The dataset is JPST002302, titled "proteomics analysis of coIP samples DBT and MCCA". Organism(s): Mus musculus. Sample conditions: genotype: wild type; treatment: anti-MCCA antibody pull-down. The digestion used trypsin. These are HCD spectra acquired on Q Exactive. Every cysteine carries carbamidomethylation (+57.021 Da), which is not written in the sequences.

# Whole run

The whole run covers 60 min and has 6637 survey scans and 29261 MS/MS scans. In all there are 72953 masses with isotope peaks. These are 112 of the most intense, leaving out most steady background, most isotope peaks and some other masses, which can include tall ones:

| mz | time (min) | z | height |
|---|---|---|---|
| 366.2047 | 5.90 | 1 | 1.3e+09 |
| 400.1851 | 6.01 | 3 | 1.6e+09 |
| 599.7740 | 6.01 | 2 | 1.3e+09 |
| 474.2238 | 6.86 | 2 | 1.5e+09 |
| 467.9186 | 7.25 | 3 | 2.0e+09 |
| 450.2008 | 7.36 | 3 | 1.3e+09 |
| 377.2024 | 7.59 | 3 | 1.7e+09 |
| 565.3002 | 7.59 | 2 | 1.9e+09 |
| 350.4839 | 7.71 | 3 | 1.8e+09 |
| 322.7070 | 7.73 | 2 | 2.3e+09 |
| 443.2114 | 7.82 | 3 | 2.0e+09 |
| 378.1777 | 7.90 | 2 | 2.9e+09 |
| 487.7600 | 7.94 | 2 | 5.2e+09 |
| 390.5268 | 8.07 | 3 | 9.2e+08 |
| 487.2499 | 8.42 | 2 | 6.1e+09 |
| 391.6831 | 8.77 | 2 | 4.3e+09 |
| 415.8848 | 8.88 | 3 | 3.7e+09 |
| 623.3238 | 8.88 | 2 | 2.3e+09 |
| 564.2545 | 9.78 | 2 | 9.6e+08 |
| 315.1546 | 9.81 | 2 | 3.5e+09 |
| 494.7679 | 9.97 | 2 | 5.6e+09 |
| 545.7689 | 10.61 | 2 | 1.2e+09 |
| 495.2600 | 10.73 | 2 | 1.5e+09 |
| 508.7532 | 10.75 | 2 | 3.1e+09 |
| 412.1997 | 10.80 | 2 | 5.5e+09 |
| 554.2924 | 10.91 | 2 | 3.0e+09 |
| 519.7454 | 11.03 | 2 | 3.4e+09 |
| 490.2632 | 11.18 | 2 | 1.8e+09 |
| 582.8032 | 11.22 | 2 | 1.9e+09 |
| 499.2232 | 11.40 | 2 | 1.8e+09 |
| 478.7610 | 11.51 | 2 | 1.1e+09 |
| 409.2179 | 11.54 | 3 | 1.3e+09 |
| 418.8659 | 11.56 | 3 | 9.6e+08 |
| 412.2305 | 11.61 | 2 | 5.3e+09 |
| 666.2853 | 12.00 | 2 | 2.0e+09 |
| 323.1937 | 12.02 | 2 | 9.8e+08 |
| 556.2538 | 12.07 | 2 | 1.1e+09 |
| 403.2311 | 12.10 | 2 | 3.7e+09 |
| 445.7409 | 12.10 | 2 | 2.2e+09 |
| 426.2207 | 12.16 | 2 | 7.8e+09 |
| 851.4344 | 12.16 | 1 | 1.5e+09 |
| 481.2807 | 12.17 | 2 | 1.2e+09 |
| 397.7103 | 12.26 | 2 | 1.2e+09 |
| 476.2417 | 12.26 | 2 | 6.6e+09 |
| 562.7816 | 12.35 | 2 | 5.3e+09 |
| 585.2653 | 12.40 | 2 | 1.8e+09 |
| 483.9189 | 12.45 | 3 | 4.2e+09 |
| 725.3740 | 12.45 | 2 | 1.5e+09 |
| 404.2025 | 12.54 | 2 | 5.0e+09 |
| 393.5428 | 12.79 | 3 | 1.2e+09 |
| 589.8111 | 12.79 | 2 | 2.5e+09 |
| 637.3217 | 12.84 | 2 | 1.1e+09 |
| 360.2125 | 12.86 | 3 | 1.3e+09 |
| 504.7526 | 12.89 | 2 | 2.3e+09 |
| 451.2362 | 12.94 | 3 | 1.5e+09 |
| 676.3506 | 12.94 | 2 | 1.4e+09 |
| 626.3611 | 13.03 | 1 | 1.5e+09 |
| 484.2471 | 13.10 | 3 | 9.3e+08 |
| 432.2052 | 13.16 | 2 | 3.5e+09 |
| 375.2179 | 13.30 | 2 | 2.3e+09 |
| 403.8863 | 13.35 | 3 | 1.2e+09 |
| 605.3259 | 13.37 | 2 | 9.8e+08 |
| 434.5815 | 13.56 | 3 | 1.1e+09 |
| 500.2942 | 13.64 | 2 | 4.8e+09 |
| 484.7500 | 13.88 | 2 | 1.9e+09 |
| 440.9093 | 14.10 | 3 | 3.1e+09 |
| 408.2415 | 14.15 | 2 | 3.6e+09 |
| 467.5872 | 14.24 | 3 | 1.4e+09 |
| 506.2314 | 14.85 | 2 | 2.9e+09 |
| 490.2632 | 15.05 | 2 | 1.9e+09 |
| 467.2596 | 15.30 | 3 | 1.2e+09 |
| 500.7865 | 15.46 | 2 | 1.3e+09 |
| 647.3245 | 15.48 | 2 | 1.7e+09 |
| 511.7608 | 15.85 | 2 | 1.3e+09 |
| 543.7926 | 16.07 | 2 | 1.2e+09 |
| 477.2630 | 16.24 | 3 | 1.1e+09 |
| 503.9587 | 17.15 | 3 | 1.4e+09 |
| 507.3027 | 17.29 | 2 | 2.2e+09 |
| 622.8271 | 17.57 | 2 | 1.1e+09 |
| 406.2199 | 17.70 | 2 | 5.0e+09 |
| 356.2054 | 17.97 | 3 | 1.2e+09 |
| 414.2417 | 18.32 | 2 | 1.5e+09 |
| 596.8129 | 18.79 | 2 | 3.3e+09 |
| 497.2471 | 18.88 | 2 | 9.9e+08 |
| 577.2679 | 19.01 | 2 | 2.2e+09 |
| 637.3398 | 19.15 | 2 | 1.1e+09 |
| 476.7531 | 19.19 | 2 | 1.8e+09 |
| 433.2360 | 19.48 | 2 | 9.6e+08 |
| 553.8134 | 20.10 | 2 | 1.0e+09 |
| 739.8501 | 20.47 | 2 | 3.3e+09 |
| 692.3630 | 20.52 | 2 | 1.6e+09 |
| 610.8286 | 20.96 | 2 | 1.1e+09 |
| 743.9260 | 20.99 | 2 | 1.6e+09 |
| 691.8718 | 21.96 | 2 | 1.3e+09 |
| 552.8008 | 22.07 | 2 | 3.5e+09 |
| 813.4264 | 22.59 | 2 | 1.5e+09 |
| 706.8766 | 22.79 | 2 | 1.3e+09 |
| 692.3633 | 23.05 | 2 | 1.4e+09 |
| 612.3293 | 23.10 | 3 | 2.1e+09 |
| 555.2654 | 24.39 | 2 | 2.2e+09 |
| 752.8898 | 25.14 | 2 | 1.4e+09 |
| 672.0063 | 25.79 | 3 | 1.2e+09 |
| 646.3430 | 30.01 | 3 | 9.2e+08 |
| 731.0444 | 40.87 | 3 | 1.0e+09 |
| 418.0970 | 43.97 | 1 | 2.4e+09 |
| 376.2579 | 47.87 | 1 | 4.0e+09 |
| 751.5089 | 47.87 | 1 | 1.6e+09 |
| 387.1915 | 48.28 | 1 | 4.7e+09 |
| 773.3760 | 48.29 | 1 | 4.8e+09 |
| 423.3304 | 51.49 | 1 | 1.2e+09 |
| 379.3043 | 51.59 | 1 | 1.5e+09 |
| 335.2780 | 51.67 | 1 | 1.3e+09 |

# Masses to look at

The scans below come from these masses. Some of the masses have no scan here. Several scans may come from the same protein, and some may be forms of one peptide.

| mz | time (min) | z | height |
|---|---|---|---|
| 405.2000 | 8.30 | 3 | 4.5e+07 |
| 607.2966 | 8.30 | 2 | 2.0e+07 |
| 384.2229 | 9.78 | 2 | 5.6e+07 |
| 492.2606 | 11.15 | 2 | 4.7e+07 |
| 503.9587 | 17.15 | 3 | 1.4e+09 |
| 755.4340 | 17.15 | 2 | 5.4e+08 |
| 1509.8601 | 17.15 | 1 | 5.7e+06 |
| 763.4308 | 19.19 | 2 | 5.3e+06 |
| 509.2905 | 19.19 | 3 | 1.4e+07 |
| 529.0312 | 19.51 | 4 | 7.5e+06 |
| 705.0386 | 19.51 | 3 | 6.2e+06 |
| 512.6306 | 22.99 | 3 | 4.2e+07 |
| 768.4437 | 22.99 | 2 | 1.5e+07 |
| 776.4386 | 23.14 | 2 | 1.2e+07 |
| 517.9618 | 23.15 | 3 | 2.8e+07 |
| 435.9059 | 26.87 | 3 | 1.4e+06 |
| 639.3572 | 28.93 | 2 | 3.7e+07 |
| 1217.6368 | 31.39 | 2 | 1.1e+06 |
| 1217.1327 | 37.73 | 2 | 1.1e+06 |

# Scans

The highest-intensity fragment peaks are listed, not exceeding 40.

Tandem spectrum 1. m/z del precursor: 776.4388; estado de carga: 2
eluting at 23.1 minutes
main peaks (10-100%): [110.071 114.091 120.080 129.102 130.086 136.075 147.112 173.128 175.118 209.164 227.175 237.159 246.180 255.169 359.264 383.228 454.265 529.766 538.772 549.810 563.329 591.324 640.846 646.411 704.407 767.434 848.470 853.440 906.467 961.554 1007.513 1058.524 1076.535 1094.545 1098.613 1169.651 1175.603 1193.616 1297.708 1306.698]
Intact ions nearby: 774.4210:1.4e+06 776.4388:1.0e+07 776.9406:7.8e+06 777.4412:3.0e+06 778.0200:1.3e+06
Assignments: 110.071 = imm H, 114.091 = a1, 129.102 = y1-H2O, 130.086 = y1-NH3, 147.112 = y1, 227.175 = a2, 237.159 = b2-H2O, 246.180 = y2, 255.169 = b2, 359.264 = y3, 383.228 = b3, 454.265 = b4, 538.772 = b10-H2O++, 549.810 = y10++, 563.329 = a5, 591.324 = b5, 640.846 = y12-NH3++, 646.411 = y6, 704.407 = b6, 767.434 = parent-H2O++, 848.470 = y8, 906.467 = b8, 961.554 = y9, 1007.513 = b9, 1076.535 = b10-H2O, 1094.545 = b10, 1098.613 = y10, 1169.651 = y11, 1175.603 = b11-H2O, 1193.616 = b11, 1297.708 = y12, 1306.698 = b12
Best match: [Acetyl]-VLQAHISDTSVIVK, probability 0.90
Protein: Keratin, type II cuticular Hb5 (Krt85, Q9Z2T6) (or a close relative), a common contaminant

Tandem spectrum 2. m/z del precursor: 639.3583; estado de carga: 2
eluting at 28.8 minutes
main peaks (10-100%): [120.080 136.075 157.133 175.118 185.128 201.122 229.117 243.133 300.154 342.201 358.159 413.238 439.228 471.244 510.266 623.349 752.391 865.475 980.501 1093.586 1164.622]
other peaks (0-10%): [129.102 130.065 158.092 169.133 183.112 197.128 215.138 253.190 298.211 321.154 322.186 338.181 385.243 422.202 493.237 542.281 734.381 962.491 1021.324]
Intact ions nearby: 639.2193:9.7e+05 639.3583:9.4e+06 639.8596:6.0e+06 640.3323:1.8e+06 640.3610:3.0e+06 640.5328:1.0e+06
Assignments: 136.075 = imm Y, 157.133 = a2, 158.092 = y1-NH3, 175.118 = y1, 185.128 = b2, 201.122 = internal-LD-CO, 215.138 = internal-IE-CO, 229.117 = internal-LD, 243.133 = internal-IE, 298.211 = b3, 300.154 = internal-ALD, 321.154 = y2-NH3, 338.181 = y2, 342.201 = internal-LDI, 358.159 = internal-DIE, 385.243 = a4, 413.238 = b4, 422.202 = y3-NH3, 439.228 = y3, 471.244 = internal-LDIE, 493.237 = y4-NH3, 510.266 = y4, 623.349 = y5, 734.381 = y6-H2O, 752.391 = y6, 865.475 = y7, 962.491 = y8-H2O, 980.501 = y8, 1093.586 = y9, 1164.622 = y10
Best match: LALDIEIATYR, probability 0.50; or LALDLEIATYR, probability 0.50
Protein: Keratin, type II cuticular Hb5 (Krt85, Q9Z2T6) (or a close relative), a common contaminant

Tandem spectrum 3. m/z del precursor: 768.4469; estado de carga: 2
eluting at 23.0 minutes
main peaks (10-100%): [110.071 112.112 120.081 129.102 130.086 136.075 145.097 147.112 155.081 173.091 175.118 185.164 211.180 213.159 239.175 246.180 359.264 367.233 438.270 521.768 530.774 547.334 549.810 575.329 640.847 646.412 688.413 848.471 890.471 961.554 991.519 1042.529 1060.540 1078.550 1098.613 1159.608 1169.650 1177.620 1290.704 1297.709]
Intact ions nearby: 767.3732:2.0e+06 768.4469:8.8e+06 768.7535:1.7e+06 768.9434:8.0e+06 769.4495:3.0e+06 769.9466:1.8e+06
Compared with scan 1, the neutral mass is about 15.98 Da lighter. The peaks in common include that scan's y3, y6, y8, y9, y10, y10++, y11 and y12. Moved by the same mass: that scan's b4 to 438.270, b5 to 575.329, b6 to 688.413, b8 to 890.471, b9 to 991.519.
Assignments: 110.071 = imm H, 129.102 = y1-H2O, 130.086 = y1-NH3, 147.112 = y1, 185.164 = internal-VI-CO, 211.180 = a2, 213.159 = internal-VI, 239.175 = b2, 246.180 = y2, 359.264 = y3, 367.233 = b3, 438.270 = b4, 530.774 = b10-H2O++, 547.334 = a5, 549.810 = y10++, 575.329 = b5, 640.847 = y12-NH3++, 646.412 = y6, 688.413 = b6, 848.471 = y8, 890.471 = b8, 961.554 = y9, 991.519 = b9, 1060.540 = b10-H2O, 1078.550 = b10, 1098.613 = y10, 1159.608 = b11-H2O, 1169.650 = y11, 1177.620 = b11, 1290.704 = b12, 1297.709 = y12
Best match: [Delta:H(2)C(2)]-VLQAHISDTSVIVK, probability 0.90
Protein: Keratin, type II cuticular Hb5 (Krt85, Q9Z2T6) (or a close relative), a common contaminant

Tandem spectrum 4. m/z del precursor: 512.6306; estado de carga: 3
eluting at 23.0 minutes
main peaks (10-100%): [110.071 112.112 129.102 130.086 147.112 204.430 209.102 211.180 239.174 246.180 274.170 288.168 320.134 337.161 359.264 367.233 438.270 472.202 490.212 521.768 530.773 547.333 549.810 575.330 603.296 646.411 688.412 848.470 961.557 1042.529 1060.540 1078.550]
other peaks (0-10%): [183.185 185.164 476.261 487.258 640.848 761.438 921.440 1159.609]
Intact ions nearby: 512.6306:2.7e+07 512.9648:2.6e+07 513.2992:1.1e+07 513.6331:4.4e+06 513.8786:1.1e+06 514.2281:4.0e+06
The same neutral mass as scan 3, at another charge and at about the same time. Shared peaks include that scan's b10, y1, y2, y3, y6, y8, y9 and y10++.
Assignments: 110.071 = imm H, 129.102 = y1-H2O, 130.086 = y1-NH3, 147.112 = y1, 209.102 = internal-AH, 211.180 = a2, 239.174 = b2, 246.180 = y2, 288.168 = b5++, 337.161 = internal-QAH, 359.264 = y3, 367.233 = b3, 438.270 = b4, 487.258 = b9-H2O++, 530.773 = b10-H2O++, 547.333 = a5, 549.810 = y10++, 575.330 = b5, 640.848 = y12-NH3++, 646.411 = y6, 688.412 = b6, 761.438 = y7, 848.470 = y8, 961.557 = y9, 1060.540 = b10-H2O, 1078.550 = b10, 1159.609 = b11-H2O
Best match: [Delta:H(2)C(2)]-VLQAHISDTSVIVK, probability 0.90
Protein: Keratin, type II cuticular Hb5 (Krt85, Q9Z2T6) (or a close relative), a common contaminant

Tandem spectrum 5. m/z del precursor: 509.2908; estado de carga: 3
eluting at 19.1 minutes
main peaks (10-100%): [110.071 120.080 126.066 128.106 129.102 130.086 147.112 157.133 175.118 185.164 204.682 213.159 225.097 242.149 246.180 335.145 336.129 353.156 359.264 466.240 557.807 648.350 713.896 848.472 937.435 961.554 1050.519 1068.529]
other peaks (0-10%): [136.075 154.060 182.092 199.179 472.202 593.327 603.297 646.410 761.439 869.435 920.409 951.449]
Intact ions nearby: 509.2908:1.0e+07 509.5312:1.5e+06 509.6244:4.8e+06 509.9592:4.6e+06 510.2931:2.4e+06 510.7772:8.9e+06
Relative to scan 4, the neutral mass is about 10.02 Da lighter. Recurring here: that scan's y1, y2, y3, y6, y7, y8 and y9. Shifted by that mass: scan 4's b10 to 1068.529.
Assignments: 110.071 = imm H, 129.102 = y1-H2O, 130.086 = y1-NH3, 147.112 = y1, 185.164 = a2, 213.159 = b2, 225.097 = internal-AH[Oxidation], 242.149 = internal-LQ, 246.180 = y2, 353.156 = internal-QAH[Oxidation], 359.264 = y3, 466.240 = internal-LQAH[Oxidation], 557.807 = y10++, 593.327 = y11++, 646.410 = y6, 648.350 = y12-H2O++, 713.896 = y13++, 761.439 = y7, 848.472 = y8, 961.554 = y9, 1050.519 = b10-H2O, 1068.529 = b10
Best match: VLQAH[Oxidation]ISDTSVIVK, probability 0.90
Protein: Keratin, type II cuticular Hb5 (Krt85, Q9Z2T6) (or a close relative), a common contaminant

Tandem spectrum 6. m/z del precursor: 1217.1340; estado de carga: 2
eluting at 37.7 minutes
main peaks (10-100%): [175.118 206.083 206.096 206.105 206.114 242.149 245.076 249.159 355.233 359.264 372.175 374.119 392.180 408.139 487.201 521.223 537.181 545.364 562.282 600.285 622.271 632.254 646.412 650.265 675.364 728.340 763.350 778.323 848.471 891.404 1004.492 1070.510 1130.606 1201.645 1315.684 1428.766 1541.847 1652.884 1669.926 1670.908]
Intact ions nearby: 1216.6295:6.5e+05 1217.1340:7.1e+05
Assignments: 249.159 = a2, 359.264 = y3, 545.364 = y5, 646.412 = y6, 763.350 = b6, 848.471 = y8
Best match: LYEEEVCVLQAHISDTSVIVK at M+1, probability 0.65; or none of these, probability 0.35
Protein: Keratin, type II cuticular Hb5 (Krt85, Q9Z2T6) (or a close relative), a common contaminant, if the peptide is right

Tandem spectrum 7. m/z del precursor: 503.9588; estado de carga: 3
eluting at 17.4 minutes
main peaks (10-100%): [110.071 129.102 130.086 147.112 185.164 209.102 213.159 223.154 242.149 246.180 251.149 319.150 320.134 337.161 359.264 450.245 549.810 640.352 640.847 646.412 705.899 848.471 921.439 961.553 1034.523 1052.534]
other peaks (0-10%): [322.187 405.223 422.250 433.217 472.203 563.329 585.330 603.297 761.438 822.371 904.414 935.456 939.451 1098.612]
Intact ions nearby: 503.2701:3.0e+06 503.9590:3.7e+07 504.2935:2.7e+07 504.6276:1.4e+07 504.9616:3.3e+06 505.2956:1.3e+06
Against scan 5, the neutral mass is about 16.00 Da lighter. The peaks in common include scan 5's b2, y1, y2, y3, y6, y7, y8 and y9. Shifted by that mass, divided by the ion's charge: scan 5's b10 to 1052.534, y10++ to 549.810, y11++ to 585.330, y13++ to 705.899.
Assignments: 110.071 = imm H, 129.102 = y1-H2O, 130.086 = y1-NH3, 147.112 = y1, 185.164 = a2, 209.102 = internal-AH, 213.159 = b2, 223.154 = internal-HI-CO, 242.149 = internal-LQ, 246.180 = y2, 251.149 = internal-HI, 322.187 = internal-AHI, 337.161 = internal-QAH, 359.264 = y3, 450.245 = internal-LQAH, 549.810 = y10++, 585.330 = y11++, 640.352 = y12-H2O++, 640.847 = y12-NH3++, 646.412 = y6, 705.899 = y13++, 761.438 = y7, 848.471 = y8, 961.553 = y9, 1034.523 = b10-H2O, 1052.534 = b10, 1098.612 = y10
Best match: VLQAHISDTSVIVK, probability 0.99
Protein: Keratin, type II cuticular Hb5 (Krt85, Q9Z2T6) (or a close relative), a common contaminant

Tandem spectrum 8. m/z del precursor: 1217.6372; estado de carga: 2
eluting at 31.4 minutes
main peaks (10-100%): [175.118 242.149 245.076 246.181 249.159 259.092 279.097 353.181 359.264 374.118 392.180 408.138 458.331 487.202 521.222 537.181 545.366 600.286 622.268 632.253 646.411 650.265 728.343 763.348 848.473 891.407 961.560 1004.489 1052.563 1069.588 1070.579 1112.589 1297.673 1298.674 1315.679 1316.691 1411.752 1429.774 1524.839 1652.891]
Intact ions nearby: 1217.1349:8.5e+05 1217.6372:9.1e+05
Assignments: 246.181 = y2, 249.159 = a2, 359.264 = y3, 458.331 = y4, 487.202 = internal-EEEV, 545.366 = y5, 646.411 = y6, 763.348 = b6, 848.473 = y8, 961.560 = y9, 1298.674 = y12, 1411.752 = y13
Best match: LYEEEVCVLQ[Deamidated]AHISDTSVIVK at M+1, probability 0.70; or LYEEEVCVLQAHISDTSVIVK at M+2, probability 0.15
Protein: Keratin, type II cuticular Hb5 (Krt85, Q9Z2T6) (or a close relative), a common contaminant

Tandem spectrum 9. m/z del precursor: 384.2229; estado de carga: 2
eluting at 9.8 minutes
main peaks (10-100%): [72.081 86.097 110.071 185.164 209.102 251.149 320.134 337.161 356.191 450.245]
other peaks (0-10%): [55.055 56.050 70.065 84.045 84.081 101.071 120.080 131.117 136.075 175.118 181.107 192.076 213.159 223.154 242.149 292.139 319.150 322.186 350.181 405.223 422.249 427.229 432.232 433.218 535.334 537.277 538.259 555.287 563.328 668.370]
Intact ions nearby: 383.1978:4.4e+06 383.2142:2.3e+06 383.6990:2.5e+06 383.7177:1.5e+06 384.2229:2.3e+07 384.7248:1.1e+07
Assignments: 72.081 = imm V, 84.045 = imm Q-NH3, 86.097 = imm L/I, 101.071 = imm Q, 110.071 = imm H, 181.107 = internal-AH-CO, 185.164 = a2, 209.102 = internal-AH, 213.159 = b2, 223.154 = internal-HI-CO, 242.149 = internal-LQ, 251.149 = internal-HI, 322.186 = internal-AHI, 337.161 = internal-QAH, 356.191 = y3, 427.229 = y4, 450.245 = internal-LQAH, 537.277 = y5-H2O, 538.259 = y5-NH3, 555.287 = y5, 668.370 = y6
Best match: VLQAHIS, probability 0.75; or none of these, probability 0.25
Protein: Keratin, type II cuticular Hb5 (Krt85, Q9Z2T6) (or a close relative), a common contaminant, if the peptide is right

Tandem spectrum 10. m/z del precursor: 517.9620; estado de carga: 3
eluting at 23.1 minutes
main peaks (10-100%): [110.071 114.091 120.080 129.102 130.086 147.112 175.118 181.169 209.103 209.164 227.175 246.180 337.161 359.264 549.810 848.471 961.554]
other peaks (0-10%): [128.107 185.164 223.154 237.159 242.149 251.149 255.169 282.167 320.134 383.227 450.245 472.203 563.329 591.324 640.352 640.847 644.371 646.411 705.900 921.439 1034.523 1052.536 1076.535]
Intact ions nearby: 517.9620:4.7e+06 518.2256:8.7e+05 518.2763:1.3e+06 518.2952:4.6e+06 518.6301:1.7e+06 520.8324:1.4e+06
Same neutral mass as scan 1, in a different charge state and at about the same time. Shared peaks include scan 1's b5, y1, y2, y3, y6, y8, y9 and y10++.
Assignments: 110.071 = imm H, 114.091 = a1, 129.102 = y1-H2O, 130.086 = y1-NH3, 147.112 = y1, 209.103 = internal-AH, 223.154 = internal-HI-CO, 227.175 = a2, 237.159 = b2-H2O, 242.149 = internal-LQ, 246.180 = y2, 251.149 = internal-HI, 255.169 = b2, 337.161 = internal-QAH, 359.264 = y3, 383.227 = b3, 450.245 = internal-LQAH, 549.810 = y10++, 563.329 = a5, 591.324 = b5, 640.352 = y12-H2O++, 640.847 = y12-NH3++, 646.411 = y6, 705.900 = y13++, 848.471 = y8, 961.554 = y9, 1076.535 = b10-H2O
Best match: [Acetyl]-VLQAHISDTSVIVK, probability 0.85; or none of these, probability 0.15
Protein: Keratin, type II cuticular Hb5 (Krt85, Q9Z2T6) (or a close relative), a common contaminant

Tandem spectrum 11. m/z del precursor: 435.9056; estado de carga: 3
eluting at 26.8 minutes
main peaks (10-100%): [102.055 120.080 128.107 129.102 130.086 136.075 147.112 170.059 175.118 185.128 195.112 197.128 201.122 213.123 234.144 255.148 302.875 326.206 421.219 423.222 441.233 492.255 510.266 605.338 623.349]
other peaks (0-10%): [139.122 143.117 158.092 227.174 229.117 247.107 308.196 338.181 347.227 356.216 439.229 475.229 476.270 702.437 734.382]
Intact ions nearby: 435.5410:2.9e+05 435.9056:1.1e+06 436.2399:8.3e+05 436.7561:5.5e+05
Assignments: 102.055 = imm E, 136.075 = imm Y, 158.092 = y1-NH3, 175.118 = y1, 185.128 = a2, 195.112 = b2-H2O, 201.122 = internal-LD-CO, 213.123 = b2, 229.117 = internal-LD, 308.196 = b3-H2O, 326.206 = b3, 338.181 = y2, 356.216 = internal-IEI, 421.219 = y3-H2O, 423.222 = b4-H2O, 439.229 = y3, 441.233 = b4, 492.255 = y4-H2O, 510.266 = y4, 605.338 = y5-H2O, 623.349 = y5, 734.382 = y6-H2O
Best match: [Formyl]-LALDIEIATYR, probability 0.45; or [Formyl]-LALDLEIATYR, probability 0.45
Protein: Keratin, type II cuticular Hb5 (Krt85, Q9Z2T6) (or a close relative), a common contaminant

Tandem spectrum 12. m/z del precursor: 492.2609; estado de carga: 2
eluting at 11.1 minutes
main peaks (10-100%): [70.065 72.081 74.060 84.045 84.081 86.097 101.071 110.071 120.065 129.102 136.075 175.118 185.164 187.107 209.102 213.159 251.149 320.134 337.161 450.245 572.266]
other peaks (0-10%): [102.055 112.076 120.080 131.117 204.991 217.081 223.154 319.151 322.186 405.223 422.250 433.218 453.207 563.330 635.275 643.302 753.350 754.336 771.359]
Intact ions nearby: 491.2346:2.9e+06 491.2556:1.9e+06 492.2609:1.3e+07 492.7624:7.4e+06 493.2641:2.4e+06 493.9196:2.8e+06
Against scan 7, the neutral mass is about 526.35 Da lighter. Recurring here: that scan's b2. Shifted by that mass: scan 7's y6 to 120.065 (y1 here), y10 to 572.266 (y5 here).
Assignments: 72.081 = imm V, 74.060 = imm T, 84.045 = imm Q-NH3, 86.097 = imm L/I, 101.071 = imm Q, 102.055 = y1-H2O, 110.071 = imm H, 120.065 = y1, 185.164 = a2, 209.102 = internal-AH, 213.159 = b2, 217.081 = y2-H2O, 223.154 = internal-HI-CO, 251.149 = internal-HI, 322.186 = internal-AHI, 337.161 = internal-QAH, 450.245 = internal-LQAH, 453.207 = internal-HISD, 572.266 = y5, 643.302 = y6, 753.350 = y7-H2O, 754.336 = y7-NH3, 771.359 = y7
Best match: VLQAHISDT, probability 0.99
Protein: Keratin, type II cuticular Hb5 (Krt85, Q9Z2T6) (or a close relative), a common contaminant

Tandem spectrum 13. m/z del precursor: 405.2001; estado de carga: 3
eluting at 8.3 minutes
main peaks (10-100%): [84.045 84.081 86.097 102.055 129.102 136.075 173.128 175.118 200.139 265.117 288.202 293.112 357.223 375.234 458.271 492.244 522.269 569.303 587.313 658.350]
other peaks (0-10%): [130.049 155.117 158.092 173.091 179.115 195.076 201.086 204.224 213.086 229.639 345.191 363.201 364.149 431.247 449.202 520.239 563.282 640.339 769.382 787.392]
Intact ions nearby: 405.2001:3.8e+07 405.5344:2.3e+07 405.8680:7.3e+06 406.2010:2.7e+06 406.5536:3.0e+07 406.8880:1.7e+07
Assignments: 84.045 = imm E-H2O, 84.081 = imm K-NH3, 86.097 = imm L/I, 102.055 = imm E, 136.075 = imm Y, 158.092 = y1-NH3, 175.118 = y1, 200.139 = b2, 345.191 = b3-H2O, 363.201 = b3, 364.149 = internal-YEA, 492.244 = b4, 520.239 = b9++, 522.269 = y4, 563.282 = b5, 787.392 = b7-H2O
Best match: AKYEAELAM[Dioxidation]R, probability 0.85; or none of these, probability 0.15

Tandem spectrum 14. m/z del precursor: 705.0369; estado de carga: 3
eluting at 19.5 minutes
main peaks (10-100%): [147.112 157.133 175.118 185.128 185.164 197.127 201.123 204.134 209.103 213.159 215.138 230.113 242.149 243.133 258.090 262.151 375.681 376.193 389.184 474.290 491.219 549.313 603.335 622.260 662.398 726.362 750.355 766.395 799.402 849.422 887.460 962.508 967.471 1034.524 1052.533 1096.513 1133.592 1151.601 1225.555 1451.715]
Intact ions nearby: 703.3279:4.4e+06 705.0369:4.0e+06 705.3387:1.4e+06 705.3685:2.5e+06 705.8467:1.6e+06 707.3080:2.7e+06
Against scan 7, the neutral mass is about 603.23 Da heavier. The peaks in common include scan 7's b2 and b10. Shifted by that mass: that scan's y1 to 750.355 (y6 here), y2 to 849.422 (y7 here), y3 to 962.508 (y8 here), y8 to 1451.715 (y13 here).
Assignments: 175.118 = y1, 185.164 = a2, 201.123 = internal-IS, 209.103 = internal-AH, 213.159 = b2, 242.149 = internal-LQ, 262.151 = y2, 375.681 = y6++, 376.193 = y3, 491.219 = y4, 549.313 = b5, 622.260 = y5, 662.398 = b6, 726.362 = y13++, 750.355 = y6, 849.422 = y7, 962.508 = y8, 1034.524 = b10-H2O, 1052.533 = b10, 1133.592 = b11-H2O, 1151.601 = b11, 1451.715 = y13
Best match: VLQAHISDTSVIVKMDNSR, probability 0.99
Protein: Keratin, type II cuticular Hb5 (Krt85, Q9Z2T6) (or a close relative), a common contaminant

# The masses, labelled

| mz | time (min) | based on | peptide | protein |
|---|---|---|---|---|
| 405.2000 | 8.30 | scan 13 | AKYEAELAM[Dioxidation]R | - |
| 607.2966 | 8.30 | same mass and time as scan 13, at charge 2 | AKYEAELAM[Dioxidation]R | - |
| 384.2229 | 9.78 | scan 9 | VLQAHIS (uncertain) | Krt85 (or a close relative), a contaminant, if the peptide is right |
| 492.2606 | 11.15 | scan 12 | VLQAHISDT | Krt85 (or a close relative), a contaminant |
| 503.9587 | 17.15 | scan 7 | VLQAHISDTSVIVK | Krt85 (or a close relative), a contaminant |
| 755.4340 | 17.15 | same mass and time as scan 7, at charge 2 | VLQAHISDTSVIVK | Krt85 (or a close relative), a contaminant |
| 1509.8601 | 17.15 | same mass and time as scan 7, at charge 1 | VLQAHISDTSVIVK | Krt85 (or a close relative), a contaminant |
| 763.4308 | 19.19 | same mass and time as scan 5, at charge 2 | VLQAH[Oxidation]ISDTSVIVK | Krt85 (or a close relative), a contaminant |
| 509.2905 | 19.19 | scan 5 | VLQAH[Oxidation]ISDTSVIVK | Krt85 (or a close relative), a contaminant |
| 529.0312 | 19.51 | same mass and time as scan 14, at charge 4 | VLQAHISDTSVIVKMDNSR | Krt85 (or a close relative), a contaminant |
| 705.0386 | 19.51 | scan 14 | VLQAHISDTSVIVKMDNSR | Krt85 (or a close relative), a contaminant |
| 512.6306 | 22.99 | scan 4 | [Delta:H(2)C(2)]-VLQAHISDTSVIVK | Krt85 (or a close relative), a contaminant |
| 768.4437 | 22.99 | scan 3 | [Delta:H(2)C(2)]-VLQAHISDTSVIVK | Krt85 (or a close relative), a contaminant |
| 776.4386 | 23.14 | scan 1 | [Acetyl]-VLQAHISDTSVIVK | Krt85 (or a close relative), a contaminant |
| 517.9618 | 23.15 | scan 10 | [Acetyl]-VLQAHISDTSVIVK | Krt85 (or a close relative), a contaminant |
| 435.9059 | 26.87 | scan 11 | [Formyl]-LALDIEIATYR (I or L uncertain) | Krt85 (or a close relative), a contaminant |
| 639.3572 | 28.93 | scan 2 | LALDIEIATYR (I or L uncertain) | Krt85 (or a close relative), a contaminant |
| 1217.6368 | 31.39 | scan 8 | LYEEEVCVLQ[Deamidated]AHISDTSVIVK at M+1 (uncertain) | Krt85 (or a close relative), a contaminant |
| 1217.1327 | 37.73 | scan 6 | LYEEEVCVLQAHISDTSVIVK at M+1 (uncertain) | Krt85 (or a close relative), a contaminant, if the peptide is right |

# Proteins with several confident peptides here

- Scans 1, 2, 3, 4, 5, 7, 8, 10, 11, 12 and 14: 5 peptides of Keratin, type II cuticular Hb5 (Krt85, Q9Z2T6), a common contaminant. These scans cover residues 259-284 and 414-424 of its 507 residues. 1 of the peptides could also come from a close relative. Scans 6 and 9 may belong here too.